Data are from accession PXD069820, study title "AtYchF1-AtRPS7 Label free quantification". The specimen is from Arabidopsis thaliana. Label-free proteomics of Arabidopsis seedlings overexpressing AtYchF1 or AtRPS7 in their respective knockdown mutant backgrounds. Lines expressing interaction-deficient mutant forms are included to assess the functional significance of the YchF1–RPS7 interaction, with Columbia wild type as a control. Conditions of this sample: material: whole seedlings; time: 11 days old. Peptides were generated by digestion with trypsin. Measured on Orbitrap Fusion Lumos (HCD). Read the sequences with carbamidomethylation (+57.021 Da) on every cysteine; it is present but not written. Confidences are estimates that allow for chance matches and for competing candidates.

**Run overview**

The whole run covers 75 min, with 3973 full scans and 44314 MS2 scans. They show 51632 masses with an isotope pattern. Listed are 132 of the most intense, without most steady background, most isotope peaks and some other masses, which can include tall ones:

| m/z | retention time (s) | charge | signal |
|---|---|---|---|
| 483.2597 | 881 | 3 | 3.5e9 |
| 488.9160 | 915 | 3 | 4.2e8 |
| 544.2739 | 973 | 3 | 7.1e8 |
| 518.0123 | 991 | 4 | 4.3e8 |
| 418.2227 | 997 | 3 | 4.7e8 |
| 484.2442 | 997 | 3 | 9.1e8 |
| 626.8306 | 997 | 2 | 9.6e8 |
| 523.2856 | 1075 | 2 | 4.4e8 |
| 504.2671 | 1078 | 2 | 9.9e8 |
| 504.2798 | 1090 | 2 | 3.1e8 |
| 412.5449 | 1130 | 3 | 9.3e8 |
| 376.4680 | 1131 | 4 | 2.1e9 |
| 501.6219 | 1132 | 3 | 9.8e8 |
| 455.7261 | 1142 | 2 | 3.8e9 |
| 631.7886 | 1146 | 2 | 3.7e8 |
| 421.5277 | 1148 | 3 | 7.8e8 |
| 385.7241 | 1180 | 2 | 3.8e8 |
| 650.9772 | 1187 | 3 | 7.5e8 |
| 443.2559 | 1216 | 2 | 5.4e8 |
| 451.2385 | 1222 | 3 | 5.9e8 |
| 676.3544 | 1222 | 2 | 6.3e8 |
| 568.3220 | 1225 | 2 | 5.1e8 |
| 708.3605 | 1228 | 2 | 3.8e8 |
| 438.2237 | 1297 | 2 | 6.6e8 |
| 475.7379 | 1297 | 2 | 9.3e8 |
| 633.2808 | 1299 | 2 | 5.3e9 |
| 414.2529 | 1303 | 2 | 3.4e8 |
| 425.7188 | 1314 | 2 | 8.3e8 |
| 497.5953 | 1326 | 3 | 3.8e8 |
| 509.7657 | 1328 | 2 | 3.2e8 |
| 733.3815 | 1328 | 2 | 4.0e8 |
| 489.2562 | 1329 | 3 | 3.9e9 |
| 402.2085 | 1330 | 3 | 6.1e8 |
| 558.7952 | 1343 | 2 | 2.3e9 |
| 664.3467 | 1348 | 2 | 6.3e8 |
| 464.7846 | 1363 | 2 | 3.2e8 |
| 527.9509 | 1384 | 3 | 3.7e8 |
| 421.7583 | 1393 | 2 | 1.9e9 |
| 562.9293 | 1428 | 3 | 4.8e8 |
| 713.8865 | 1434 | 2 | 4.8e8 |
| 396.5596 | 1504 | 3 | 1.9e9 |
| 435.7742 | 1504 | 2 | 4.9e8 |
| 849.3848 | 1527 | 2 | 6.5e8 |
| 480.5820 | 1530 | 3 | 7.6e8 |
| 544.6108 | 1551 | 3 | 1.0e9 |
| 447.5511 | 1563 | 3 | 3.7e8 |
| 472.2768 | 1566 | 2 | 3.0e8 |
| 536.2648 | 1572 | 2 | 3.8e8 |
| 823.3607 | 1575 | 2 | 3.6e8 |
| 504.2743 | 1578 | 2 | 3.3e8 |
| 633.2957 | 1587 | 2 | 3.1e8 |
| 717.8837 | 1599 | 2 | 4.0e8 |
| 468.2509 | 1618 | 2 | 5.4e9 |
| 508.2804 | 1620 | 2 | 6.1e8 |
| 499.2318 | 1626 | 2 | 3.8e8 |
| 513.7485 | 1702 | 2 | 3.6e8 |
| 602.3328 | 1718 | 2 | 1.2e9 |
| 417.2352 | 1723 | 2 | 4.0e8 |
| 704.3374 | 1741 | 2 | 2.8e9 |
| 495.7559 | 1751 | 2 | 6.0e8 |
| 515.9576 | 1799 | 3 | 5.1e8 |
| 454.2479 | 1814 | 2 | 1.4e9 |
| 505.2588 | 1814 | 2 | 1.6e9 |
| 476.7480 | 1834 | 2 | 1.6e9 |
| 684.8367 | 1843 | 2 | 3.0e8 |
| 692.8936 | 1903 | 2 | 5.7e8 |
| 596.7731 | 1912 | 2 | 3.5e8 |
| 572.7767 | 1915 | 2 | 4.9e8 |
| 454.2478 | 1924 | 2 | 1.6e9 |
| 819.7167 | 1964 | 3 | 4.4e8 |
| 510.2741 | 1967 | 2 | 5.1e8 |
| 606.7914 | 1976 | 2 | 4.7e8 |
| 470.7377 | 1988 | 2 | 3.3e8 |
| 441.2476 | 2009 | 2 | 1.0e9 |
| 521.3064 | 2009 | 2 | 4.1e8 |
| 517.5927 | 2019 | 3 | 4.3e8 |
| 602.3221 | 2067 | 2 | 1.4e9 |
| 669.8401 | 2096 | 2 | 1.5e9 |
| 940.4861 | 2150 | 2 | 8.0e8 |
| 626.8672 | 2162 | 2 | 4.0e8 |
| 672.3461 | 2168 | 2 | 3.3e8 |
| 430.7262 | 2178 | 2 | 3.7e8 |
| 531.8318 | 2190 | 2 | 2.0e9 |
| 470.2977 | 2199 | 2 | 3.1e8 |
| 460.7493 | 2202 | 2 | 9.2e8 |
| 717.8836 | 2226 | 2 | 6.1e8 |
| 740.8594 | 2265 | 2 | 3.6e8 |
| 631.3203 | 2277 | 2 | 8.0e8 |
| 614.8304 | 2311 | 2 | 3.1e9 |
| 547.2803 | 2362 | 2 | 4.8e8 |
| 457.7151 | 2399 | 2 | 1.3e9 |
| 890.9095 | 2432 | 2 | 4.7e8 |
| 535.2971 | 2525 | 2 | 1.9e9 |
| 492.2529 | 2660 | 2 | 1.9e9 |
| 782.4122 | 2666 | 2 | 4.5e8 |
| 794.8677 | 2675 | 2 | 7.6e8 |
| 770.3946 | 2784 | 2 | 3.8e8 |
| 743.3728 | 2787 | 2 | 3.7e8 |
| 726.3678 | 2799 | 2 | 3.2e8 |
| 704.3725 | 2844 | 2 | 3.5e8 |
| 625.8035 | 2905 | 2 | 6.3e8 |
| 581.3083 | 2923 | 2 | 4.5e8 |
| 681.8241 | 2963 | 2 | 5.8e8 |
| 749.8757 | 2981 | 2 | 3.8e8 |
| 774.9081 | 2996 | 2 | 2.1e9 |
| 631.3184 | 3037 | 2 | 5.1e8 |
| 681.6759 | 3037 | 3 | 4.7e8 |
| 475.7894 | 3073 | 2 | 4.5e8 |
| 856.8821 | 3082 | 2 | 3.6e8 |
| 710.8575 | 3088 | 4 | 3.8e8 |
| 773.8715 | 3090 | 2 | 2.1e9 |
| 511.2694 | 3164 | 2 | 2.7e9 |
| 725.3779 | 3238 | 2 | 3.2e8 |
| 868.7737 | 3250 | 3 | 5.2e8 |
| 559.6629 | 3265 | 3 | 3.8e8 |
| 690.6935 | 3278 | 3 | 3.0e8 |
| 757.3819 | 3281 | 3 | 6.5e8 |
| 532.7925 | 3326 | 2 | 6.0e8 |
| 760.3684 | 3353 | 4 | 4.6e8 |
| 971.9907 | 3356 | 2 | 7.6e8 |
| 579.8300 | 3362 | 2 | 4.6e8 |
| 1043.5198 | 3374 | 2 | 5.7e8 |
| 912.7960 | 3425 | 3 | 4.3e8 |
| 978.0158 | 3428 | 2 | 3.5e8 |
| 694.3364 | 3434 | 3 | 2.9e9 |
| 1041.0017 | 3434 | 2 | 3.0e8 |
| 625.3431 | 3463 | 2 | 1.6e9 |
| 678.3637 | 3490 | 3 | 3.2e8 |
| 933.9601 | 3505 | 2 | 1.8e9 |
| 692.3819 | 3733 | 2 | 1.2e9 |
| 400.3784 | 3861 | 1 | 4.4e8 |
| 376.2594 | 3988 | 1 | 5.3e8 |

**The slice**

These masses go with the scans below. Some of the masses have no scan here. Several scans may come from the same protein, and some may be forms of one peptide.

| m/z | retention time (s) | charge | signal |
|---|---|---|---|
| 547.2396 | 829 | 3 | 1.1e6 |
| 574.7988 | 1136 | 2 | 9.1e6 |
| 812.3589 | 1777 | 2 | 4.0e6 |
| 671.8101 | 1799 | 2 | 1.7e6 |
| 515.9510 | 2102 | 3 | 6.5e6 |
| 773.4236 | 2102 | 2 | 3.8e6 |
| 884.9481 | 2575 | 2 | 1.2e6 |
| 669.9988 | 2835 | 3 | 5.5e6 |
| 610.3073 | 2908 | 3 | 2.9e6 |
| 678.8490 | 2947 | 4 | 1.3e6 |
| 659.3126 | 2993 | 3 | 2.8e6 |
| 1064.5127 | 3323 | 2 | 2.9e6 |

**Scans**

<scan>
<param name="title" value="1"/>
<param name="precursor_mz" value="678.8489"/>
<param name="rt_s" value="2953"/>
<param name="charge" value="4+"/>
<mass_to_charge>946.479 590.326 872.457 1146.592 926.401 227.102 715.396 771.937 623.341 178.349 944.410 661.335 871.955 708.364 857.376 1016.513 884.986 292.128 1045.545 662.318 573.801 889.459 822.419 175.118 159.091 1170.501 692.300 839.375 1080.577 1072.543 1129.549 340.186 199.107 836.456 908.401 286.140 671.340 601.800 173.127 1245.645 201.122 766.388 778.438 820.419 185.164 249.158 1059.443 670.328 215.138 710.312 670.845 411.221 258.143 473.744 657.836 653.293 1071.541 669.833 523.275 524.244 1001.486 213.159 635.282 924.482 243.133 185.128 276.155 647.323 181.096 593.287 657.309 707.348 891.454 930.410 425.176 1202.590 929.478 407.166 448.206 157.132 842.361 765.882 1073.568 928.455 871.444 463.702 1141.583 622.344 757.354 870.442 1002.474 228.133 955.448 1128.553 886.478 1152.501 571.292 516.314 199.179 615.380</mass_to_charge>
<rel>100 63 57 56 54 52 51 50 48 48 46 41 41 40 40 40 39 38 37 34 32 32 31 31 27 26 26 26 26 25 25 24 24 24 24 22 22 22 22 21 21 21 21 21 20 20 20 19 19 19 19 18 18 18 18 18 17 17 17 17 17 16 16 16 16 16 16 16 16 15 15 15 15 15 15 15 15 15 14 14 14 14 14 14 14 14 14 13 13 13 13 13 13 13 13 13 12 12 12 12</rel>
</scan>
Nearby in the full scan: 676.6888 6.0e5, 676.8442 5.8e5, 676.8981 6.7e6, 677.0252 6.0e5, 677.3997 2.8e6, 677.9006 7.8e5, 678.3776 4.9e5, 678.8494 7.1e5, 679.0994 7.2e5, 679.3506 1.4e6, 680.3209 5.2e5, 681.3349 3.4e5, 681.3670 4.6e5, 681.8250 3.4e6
Assignment: EASHVEGFSPELALVTVGGGKELEEK
Confidence: 99%
From: Proline--tRNA ligase, chloroplastic/mitochondrial (OVA6, Q9FYR6)
Fragment assignments: 157.132 internal LA-CO; 173.127 internal VT-CO; 185.128 internal LA; 185.164 internal LV-CO; 199.107 internal PE-CO; 201.122 internal VT; 213.159 internal LV; 215.138 internal EL-CO; 227.102 internal PE; 243.133 internal EL; 258.143 y2-H2O; 276.155 y2; 286.140 internal VEG; 292.128 internal GFS; 340.186 internal PEL; 407.166 b4-H2O; 411.221 internal PELA; 425.176 b4; 463.702 b9-H2O++; 473.744 y9++; 523.275 y10++; 524.244 b5; 573.801 y11++; 590.326 y17+++; 623.341 y12++; 635.282 b6-H2O; 647.323 y5; 653.293 b6; 692.300 b7-H2O; 710.312 b7; 715.396 y14++; 771.937 y15++; 836.456 y16++; 857.376 b8; 871.444 y8-H2O; 884.986 y17++; 889.459 y8; 926.401 b9-H2O; 944.410 b9; 946.479 y9; 1045.545 y10; 1146.592 y11; 1152.501 b11-H2O; 1170.501 b11

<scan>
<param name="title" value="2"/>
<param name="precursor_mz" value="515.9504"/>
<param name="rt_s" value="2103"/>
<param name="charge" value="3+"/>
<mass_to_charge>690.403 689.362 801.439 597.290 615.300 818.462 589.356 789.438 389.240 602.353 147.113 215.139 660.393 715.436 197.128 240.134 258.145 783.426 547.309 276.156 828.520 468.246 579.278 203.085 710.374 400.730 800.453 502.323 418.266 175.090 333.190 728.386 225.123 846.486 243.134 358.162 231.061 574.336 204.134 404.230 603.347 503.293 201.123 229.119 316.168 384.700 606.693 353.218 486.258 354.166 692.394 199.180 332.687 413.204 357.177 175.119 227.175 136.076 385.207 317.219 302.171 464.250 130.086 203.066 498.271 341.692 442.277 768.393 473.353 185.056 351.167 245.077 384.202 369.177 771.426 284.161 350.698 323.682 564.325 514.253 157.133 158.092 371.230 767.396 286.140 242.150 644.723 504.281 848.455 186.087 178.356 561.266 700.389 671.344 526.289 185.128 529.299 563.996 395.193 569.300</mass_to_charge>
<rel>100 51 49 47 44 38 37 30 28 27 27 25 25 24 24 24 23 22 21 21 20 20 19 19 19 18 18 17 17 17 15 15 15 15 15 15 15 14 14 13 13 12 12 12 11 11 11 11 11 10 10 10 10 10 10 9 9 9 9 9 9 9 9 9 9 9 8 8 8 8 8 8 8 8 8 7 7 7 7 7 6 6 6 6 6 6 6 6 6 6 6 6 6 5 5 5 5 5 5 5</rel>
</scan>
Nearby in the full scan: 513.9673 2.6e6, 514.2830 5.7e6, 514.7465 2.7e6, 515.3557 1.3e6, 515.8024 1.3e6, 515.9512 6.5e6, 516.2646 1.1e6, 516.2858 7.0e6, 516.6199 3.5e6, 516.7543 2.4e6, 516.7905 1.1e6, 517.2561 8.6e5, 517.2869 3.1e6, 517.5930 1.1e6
Assignment: EKLDEIQTSLLEK
Confidence: 99%
From: Proline--tRNA ligase, chloroplastic/mitochondrial (OVA6, Q9FYR6)
Fragment assignments: 130.086 y1-NH3; 147.113 y1; 240.134 b2-H2O; 258.145 b2; 276.156 y2; 284.161 internal TSL-H2O; 302.171 internal TSL; 353.218 b3-H2O; 358.162 internal LDE; 371.230 b3; 389.240 y3; 400.730 y7-H2O++; 468.246 b4-H2O; 486.258 b4; 502.323 y4; 514.253 b9-NH3++; 589.356 y5; 597.290 b5-H2O; 615.300 b5; 690.403 y6; 700.389 y12-NH3++; 710.374 b6-H2O; 728.386 b6; 800.453 y7-H2O; 801.439 y7-NH3; 818.462 y7

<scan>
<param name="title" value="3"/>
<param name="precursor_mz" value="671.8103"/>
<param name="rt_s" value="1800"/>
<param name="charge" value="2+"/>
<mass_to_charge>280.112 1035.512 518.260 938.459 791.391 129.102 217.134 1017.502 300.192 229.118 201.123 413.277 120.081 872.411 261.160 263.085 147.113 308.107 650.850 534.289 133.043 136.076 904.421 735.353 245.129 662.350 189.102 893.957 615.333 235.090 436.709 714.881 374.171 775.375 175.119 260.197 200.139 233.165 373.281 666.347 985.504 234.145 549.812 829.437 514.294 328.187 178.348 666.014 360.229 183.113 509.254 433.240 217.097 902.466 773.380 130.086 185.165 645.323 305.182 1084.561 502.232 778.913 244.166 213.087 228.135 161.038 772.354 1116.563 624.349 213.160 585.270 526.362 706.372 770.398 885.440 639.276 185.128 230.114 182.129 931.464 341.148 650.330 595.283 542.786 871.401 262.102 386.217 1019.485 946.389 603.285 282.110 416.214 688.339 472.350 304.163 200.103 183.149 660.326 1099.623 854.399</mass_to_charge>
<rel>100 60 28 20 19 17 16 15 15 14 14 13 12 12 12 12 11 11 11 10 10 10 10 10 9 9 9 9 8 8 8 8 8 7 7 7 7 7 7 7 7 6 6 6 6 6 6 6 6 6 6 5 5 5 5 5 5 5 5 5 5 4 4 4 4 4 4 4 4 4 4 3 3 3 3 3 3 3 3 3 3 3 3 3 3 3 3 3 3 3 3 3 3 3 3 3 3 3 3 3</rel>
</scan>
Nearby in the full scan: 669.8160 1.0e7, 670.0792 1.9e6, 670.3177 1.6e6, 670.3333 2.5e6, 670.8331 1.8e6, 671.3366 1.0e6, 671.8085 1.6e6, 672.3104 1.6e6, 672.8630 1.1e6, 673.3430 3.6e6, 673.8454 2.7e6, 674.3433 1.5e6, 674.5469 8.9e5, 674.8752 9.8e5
Assignment: CFPFEQTQGTK
Confidence: 99%
From: Proline--tRNA ligase, chloroplastic/mitochondrial (OVA6, Q9FYR6)
Fragment assignments: 120.081 immonium F; 129.102 y1-H2O; 130.086 y1-NH3; 133.043 a1; 147.113 y1; 217.134 internal FP-CO; 230.114 internal QT; 245.129 internal FP; 280.112 a2; 305.182 y3; 308.107 b2; 374.171 internal PFE; 416.214 y4-NH3; 433.240 y4; 502.232 internal PFEQ; 509.254 y9-H2O++; 518.260 y9++; 534.289 y5; 645.323 y6-NH3; 662.350 y6; 773.380 y7-H2O; 791.391 y7; 938.459 y8; 1017.502 y9-H2O; 1035.512 y9

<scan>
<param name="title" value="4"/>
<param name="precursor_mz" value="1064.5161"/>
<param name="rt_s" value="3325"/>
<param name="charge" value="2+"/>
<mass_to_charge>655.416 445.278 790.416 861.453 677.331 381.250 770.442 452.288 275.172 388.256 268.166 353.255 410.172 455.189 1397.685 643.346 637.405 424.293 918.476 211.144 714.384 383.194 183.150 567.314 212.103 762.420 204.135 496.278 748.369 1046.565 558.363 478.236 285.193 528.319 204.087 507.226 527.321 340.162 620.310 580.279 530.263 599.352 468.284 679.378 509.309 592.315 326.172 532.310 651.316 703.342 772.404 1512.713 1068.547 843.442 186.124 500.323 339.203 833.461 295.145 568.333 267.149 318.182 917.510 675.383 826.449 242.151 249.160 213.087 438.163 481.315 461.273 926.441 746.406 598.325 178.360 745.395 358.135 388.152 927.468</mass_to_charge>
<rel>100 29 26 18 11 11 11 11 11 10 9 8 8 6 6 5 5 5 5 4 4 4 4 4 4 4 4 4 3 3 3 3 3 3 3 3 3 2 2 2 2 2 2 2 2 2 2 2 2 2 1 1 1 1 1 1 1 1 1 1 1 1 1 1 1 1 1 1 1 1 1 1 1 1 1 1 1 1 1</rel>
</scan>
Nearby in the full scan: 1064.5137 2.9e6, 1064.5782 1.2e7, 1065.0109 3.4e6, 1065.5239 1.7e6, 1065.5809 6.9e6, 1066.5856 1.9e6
Assignment: LYPNQDPTMNQFFANSLK
Confidence: 90%
From: Peroxidase 12 (PER12, Q96520)
Fragment assignments: 249.160 a2; 461.273 y4; 532.310 y5; 679.378 y6; 826.449 y7; 926.441 y16++; 1068.547 y9; 1397.685 y12; 1512.713 y13

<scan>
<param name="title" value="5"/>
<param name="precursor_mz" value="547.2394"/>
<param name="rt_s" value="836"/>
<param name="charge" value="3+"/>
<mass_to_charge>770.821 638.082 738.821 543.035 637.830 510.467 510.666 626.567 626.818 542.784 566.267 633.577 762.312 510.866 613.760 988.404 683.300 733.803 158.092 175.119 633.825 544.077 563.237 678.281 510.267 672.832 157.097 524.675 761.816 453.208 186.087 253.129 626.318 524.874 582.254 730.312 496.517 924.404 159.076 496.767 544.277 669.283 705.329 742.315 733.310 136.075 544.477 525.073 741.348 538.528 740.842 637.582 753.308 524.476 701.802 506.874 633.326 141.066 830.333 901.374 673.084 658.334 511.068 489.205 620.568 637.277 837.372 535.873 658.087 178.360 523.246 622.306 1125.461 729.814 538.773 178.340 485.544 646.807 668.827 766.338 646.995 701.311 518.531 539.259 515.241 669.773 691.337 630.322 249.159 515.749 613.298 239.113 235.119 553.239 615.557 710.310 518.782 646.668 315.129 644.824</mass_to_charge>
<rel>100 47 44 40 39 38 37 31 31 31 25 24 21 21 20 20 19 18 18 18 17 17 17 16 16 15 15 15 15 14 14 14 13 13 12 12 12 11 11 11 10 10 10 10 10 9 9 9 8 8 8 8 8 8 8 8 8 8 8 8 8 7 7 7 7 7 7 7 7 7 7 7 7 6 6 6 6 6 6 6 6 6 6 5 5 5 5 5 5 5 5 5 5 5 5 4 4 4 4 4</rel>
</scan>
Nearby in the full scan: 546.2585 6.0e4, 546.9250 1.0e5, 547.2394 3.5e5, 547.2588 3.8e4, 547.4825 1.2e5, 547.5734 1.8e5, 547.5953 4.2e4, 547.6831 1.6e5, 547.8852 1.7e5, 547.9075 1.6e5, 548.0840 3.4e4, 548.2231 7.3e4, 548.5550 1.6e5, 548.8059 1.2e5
Assignment: VGQETHSAM[Oxidation]TEYDR
Confidence: 99%
From: Large ribosomal subunit protein uL3y (ARP2, P22738)
Fragment assignments: 136.075 immonium Y; 157.097 b2; 158.092 y1-NH3; 175.119 y1; 315.129 internal GQE; 453.208 y3; 515.241 b5; 563.237 y9++; 582.254 y4; 613.760 y10++; 669.283 y11-H2O++; 669.773 y11-NH3++; 678.281 y11++; 683.300 y5; 710.310 y12-CH4SO++; 733.310 b13++; 733.803 y12-NH3++; 738.821 y13-CH4SO++; 742.315 y12++; 761.816 y13-H2O++; 762.312 y13-NH3++; 766.338 y6-CH4SO; 770.821 y13++; 830.333 y6; 837.372 y7-CH4SO; 901.374 y7; 924.404 y8-CH4SO; 988.404 y8; 1125.461 y9

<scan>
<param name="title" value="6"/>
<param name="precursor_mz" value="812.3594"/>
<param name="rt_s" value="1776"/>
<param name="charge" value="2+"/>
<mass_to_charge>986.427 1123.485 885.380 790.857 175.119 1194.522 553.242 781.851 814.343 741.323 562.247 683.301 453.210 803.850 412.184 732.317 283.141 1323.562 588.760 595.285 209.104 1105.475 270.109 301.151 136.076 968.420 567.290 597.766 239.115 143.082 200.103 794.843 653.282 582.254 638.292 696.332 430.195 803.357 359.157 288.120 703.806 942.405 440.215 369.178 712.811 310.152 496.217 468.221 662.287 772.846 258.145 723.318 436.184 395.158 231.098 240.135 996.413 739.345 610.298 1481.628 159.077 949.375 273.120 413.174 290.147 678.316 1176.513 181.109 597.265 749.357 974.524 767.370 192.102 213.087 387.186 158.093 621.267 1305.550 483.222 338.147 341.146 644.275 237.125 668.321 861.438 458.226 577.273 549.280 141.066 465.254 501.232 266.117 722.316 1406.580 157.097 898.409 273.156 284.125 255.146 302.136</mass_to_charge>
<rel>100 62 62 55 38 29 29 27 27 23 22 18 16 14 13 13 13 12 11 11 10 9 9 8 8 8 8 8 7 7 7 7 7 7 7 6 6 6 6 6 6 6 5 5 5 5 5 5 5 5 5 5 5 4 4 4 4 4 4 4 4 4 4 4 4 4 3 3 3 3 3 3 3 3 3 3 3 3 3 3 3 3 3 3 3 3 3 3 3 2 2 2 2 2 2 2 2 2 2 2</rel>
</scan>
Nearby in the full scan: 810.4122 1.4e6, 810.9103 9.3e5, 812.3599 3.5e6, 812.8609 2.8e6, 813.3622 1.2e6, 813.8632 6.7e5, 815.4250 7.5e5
Compared with scan 5, the neutral mass is about 15.99 Da lighter. The peaks in common include that scan's b2, y1, y3, y4 and y5. Moved by the same mass: scan 5's y6 to 814.343, y7 to 885.380.
Assignment: VGQETHSAMTEYDR
Confidence: 99%
From: Large ribosomal subunit protein uL3y (ARP2, P22738)
Fragment assignments: 136.076 immonium Y; 157.097 b2; 158.093 y1-NH3; 175.119 y1; 273.120 y2-NH3; 290.147 y2; 341.146 internal QET-H2O; 359.157 internal QET; 436.184 y3-NH3; 453.210 y3; 496.217 internal QETH; 582.254 y4; 683.301 y5; 722.316 b7-NH3; 739.345 b7; 803.357 prec-H2O++; 803.850 prec-NH3++; 814.343 y6; 885.380 y7

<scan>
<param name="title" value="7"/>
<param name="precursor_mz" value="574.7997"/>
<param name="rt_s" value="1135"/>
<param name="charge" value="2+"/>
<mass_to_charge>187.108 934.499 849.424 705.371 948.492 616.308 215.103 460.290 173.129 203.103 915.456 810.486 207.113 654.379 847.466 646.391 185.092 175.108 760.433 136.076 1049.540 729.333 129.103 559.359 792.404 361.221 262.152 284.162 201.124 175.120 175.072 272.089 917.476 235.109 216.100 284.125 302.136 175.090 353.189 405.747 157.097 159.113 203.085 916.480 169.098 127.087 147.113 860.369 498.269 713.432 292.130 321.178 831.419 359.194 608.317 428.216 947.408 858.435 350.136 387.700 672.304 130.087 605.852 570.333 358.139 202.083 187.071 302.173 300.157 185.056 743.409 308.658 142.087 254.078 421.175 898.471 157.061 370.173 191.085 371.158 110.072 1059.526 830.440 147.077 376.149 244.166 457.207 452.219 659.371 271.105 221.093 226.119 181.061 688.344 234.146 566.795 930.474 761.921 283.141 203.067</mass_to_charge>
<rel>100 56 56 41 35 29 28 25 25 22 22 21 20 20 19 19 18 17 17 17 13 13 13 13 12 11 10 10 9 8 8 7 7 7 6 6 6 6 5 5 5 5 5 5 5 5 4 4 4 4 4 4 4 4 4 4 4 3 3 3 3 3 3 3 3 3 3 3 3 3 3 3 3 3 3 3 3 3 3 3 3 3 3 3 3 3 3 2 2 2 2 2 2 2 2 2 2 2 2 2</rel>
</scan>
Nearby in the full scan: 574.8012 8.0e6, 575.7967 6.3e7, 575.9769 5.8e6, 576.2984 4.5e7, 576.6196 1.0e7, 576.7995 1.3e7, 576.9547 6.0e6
Assignment: DVSSNSVVVSR
Confidence: 99%
From: Proline--tRNA ligase, chloroplastic/mitochondrial (OVA6, Q9FYR6)
Fragment assignments: 175.120 y1; 187.108 a2; 215.103 b2; 262.152 y2; 284.125 b3-H2O; 302.136 b3; 361.221 y3; 371.158 b4-H2O; 376.149 internal SSNS; 460.290 y4; 559.359 y5; 646.391 y6; 743.409 y7-NH3; 760.433 y7; 830.440 y8-NH3; 847.466 y8; 916.480 y9-H2O; 917.476 y9-NH3; 934.499 y9
Likely co-fragmented peptide: DSSMGGYMSSK/2 at m/z 575.23, with 147.113 y1; 203.067 b2; 234.146 y2; 321.178 y3; 452.219 y4; 672.304 y6; 860.369 y8

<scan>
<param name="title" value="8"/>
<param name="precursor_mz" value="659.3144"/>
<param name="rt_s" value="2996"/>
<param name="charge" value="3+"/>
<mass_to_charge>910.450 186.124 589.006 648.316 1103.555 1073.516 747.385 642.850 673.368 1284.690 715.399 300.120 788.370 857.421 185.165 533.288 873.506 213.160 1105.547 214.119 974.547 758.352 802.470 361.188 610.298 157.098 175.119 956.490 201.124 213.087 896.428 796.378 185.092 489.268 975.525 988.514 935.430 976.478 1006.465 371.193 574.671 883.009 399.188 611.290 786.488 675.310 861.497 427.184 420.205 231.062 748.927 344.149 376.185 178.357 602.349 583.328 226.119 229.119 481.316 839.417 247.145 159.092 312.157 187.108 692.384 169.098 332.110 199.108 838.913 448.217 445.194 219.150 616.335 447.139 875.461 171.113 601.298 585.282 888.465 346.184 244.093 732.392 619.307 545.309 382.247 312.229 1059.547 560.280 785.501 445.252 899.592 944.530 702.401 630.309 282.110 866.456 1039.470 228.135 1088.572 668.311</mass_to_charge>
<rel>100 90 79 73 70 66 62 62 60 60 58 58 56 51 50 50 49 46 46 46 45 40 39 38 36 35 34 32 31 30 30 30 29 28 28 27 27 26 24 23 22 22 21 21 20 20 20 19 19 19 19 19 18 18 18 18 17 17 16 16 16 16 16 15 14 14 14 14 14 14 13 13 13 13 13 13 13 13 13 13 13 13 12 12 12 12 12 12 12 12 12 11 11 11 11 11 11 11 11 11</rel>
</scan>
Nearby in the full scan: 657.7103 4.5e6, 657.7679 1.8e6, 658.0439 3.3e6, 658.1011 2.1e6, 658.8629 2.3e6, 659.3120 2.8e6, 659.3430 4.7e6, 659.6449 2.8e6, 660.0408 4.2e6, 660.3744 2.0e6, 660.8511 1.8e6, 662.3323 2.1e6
Assignment: SPDVFDNKYYVDLMNR
Confidence: 99%
From: Peroxidase 12 (PER12, Q96520)
Fragment assignments: 157.098 a2; 175.119 y1; 185.092 b2; 282.110 b3-H2O; 300.120 b3; 312.157 internal PDV; 371.193 a4; 399.188 b4; 420.205 y3; 533.288 y4; 630.309 y5-H2O; 648.316 y5; 747.385 y6; 838.913 y13++; 839.417 y13++ isotope; 896.428 y14++; 910.450 y7; 1073.516 y8
Likely co-fragmented peptide: DDLTASLILNDK/2 at m/z 659.35, with 231.062 b2; 344.149 b3; 376.185 y3; 445.194 b4; 489.268 y4; 602.349 y5; 802.470 y7; 873.506 y8

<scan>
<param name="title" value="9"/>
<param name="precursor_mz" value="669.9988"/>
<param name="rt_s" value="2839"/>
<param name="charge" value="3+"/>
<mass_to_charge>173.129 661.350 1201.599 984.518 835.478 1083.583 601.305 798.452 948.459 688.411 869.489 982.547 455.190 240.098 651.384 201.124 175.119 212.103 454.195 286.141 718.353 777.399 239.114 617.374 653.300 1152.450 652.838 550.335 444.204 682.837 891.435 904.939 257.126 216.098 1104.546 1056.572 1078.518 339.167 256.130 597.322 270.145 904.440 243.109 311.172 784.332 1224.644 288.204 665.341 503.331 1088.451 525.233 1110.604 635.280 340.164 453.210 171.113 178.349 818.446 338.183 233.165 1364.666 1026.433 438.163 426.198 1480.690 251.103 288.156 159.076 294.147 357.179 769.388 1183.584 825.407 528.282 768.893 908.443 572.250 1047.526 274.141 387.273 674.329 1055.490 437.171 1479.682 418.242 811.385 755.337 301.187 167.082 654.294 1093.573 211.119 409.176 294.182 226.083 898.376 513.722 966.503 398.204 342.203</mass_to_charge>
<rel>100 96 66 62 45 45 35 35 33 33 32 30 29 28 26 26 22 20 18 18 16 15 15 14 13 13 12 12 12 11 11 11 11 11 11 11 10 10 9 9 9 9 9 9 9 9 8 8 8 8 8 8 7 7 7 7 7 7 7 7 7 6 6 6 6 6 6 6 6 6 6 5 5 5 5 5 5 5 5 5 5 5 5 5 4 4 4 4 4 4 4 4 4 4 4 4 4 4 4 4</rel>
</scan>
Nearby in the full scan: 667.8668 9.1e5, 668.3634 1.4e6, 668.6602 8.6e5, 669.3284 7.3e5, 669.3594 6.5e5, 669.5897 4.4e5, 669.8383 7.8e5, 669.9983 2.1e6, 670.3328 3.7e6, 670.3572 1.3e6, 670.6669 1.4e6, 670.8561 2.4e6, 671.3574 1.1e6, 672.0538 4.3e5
Assignment: PNQDPTMNQFFANSLKR
Confidence: 99%
From: Peroxidase 12 (PER12, Q96520)
Fragment assignments: 175.119 y1; 212.103 b2; 340.164 b3; 418.242 y7++; 438.163 b4-NH3; 455.190 b4; 503.331 y4; 572.250 internal PTMNQ; 617.374 y5; 635.280 b6-H2O; 688.411 y6; 768.893 y13-NH3++; 769.388 y13-NH3++ isotope; 777.399 y13++; 784.332 b7; 818.446 y7-NH3; 835.478 y7; 898.376 b8; 982.547 y8; 1026.433 b9; 1093.573 y9-NH3; 1110.604 y9; 1224.644 y10

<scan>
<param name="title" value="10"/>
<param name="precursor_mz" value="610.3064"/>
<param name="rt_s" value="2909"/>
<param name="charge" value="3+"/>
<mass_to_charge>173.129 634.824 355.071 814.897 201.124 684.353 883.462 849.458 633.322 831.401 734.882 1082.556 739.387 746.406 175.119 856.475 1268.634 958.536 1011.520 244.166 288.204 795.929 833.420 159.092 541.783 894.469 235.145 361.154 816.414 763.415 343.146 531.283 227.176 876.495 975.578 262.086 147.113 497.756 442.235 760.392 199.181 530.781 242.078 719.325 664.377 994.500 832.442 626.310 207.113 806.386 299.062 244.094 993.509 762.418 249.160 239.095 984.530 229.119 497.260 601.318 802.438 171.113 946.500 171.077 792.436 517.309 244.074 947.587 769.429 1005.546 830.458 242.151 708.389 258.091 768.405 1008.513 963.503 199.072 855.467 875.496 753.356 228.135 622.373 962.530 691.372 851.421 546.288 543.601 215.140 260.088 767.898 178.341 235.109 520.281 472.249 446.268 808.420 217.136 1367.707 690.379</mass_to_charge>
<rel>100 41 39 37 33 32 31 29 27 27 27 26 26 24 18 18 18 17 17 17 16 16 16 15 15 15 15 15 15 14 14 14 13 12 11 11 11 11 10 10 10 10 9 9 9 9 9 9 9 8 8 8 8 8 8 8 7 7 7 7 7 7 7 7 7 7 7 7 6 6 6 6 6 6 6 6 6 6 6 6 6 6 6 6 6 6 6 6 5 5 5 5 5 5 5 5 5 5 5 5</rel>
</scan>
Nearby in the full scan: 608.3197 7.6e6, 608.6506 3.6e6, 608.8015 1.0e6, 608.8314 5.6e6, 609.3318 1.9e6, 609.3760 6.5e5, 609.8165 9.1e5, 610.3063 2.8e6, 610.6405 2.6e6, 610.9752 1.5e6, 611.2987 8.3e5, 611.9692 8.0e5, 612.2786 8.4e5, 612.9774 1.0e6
Assignment: SLCTVWAQHLSEELR
Confidence: 99%
From: Large ribosomal subunit protein uL3y (ARP2, P22738)
Fragment assignments: 159.092 immonium W; 173.129 a2; 175.119 y1; 201.124 b2; 244.074 internal CT-H2O; 262.086 internal CT; 288.204 y2; 343.146 b3-H2O; 361.154 b3; 442.235 y7++; 497.260 y8-H2O++; 497.756 y8-NH3++; 541.783 y9++; 543.601 y13+++; 546.288 y4; 626.310 y10-NH3++; 633.322 y5; 634.824 y10++; 684.353 y11++; 734.882 y12++; 746.406 y6; 806.386 y13-NH3++; 814.897 y13++; 883.462 y7; 993.509 y8-H2O; 994.500 y8-NH3; 1011.520 y8; 1082.556 y9; 1268.634 y10; 1367.707 y11

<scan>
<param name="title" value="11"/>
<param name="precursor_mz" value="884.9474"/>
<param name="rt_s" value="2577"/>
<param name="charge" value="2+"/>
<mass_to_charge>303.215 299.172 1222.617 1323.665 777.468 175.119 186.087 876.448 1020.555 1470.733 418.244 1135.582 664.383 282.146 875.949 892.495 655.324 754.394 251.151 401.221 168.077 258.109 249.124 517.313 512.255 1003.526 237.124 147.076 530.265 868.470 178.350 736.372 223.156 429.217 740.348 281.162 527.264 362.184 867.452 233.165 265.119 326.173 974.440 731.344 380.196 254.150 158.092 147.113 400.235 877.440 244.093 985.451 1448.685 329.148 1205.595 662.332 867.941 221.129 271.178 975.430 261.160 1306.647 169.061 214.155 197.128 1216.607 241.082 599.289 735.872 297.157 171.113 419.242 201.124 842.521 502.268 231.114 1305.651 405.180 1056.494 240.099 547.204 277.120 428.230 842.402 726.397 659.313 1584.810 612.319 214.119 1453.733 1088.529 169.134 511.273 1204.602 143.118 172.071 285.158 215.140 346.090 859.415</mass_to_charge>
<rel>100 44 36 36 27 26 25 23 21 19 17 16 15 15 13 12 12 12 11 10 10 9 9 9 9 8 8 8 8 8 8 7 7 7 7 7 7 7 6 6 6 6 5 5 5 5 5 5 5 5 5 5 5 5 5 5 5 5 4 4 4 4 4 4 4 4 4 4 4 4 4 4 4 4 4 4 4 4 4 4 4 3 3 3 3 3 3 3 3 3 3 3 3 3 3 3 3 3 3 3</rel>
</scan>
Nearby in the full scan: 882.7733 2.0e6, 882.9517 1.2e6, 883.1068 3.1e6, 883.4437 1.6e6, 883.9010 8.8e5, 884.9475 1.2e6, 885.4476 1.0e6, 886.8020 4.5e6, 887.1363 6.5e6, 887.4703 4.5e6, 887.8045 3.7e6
Assignment: QGLFTSDQDLFVDKR
Confidence: 99%
From: Peroxidase 12 (PER12, Q96520)
Fragment assignments: 143.118 internal GL-CO; 158.092 a2; 168.077 b2-H2O; 169.061 b2-NH3; 171.113 internal GL; 175.119 y1; 186.087 b2; 221.129 internal FT-CO; 231.114 internal FT-H2O; 233.165 internal LF-CO; 244.093 internal DQ; 249.124 internal FT; 261.160 internal LF; 271.178 a3; 281.162 b3-H2O; 282.146 b3-NH3; 299.172 b3; 303.215 y2; 400.235 y3-H2O; 401.221 y3-NH3; 418.244 y3; 428.230 b4-H2O; 429.217 b4-NH3; 502.268 y8-NH3++; 517.313 y4; 530.265 b5-NH3; 662.332 y11++; 664.383 y5; 731.344 b7-H2O; 735.872 y12++; 777.468 y6; 875.949 prec-H2O++; 876.448 prec-NH3++; 892.495 y7; 1003.526 y8-NH3; 1020.555 y8; 1135.582 y9; 1204.602 y10-H2O; 1205.595 y10-NH3; 1222.617 y10; 1305.651 y11-H2O; 1306.647 y11-NH3; 1323.665 y11; 1448.685 b13-H2O; 1470.733 y12

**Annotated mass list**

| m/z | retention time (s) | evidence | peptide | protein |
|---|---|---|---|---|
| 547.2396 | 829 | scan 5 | VGQETHSAM[Oxidation]TEYDR | ARP2 |
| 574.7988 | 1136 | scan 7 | DVSSNSVVVSR | OVA6 |
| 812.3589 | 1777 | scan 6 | VGQETHSAMTEYDR | ARP2 |
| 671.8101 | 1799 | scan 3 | CFPFEQTQGTK | OVA6 |
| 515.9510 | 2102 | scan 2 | EKLDEIQTSLLEK | OVA6 |
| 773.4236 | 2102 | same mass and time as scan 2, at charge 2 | EKLDEIQTSLLEK | OVA6 |
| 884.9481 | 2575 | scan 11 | QGLFTSDQDLFVDKR | PER12 |
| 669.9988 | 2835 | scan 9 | PNQDPTMNQFFANSLKR | PER12 |
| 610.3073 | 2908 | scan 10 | SLCTVWAQHLSEELR | ARP2 |
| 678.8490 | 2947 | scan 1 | EASHVEGFSPELALVTVGGGKELEEK | OVA6 |
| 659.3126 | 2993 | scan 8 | SPDVFDNKYYVDLMNR | PER12 |
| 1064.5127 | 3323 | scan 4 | LYPNQDPTMNQFFANSLK | PER12 |

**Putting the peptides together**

- Scans 1, 2, 3 and 7: 4 peptides of Proline--tRNA ligase, chloroplastic/mitochondrial (OVA6, Q9FYR6). These scans cover residues 139-164, 414-424, 450-462 and 514-524 of its 543 residues.
- Scans 4, 8, 9 and 11: 4 peptides of Peroxidase 12 (PER12, Q96520). These scans cover residues 227-245 and 262-292 of its 358 residues.
- Scans 5, 6 and 10: 2 peptides of Large ribosomal subunit protein uL3y (ARP2, P22738). These scans cover residues 101-115 and 291-304 of its 390 residues.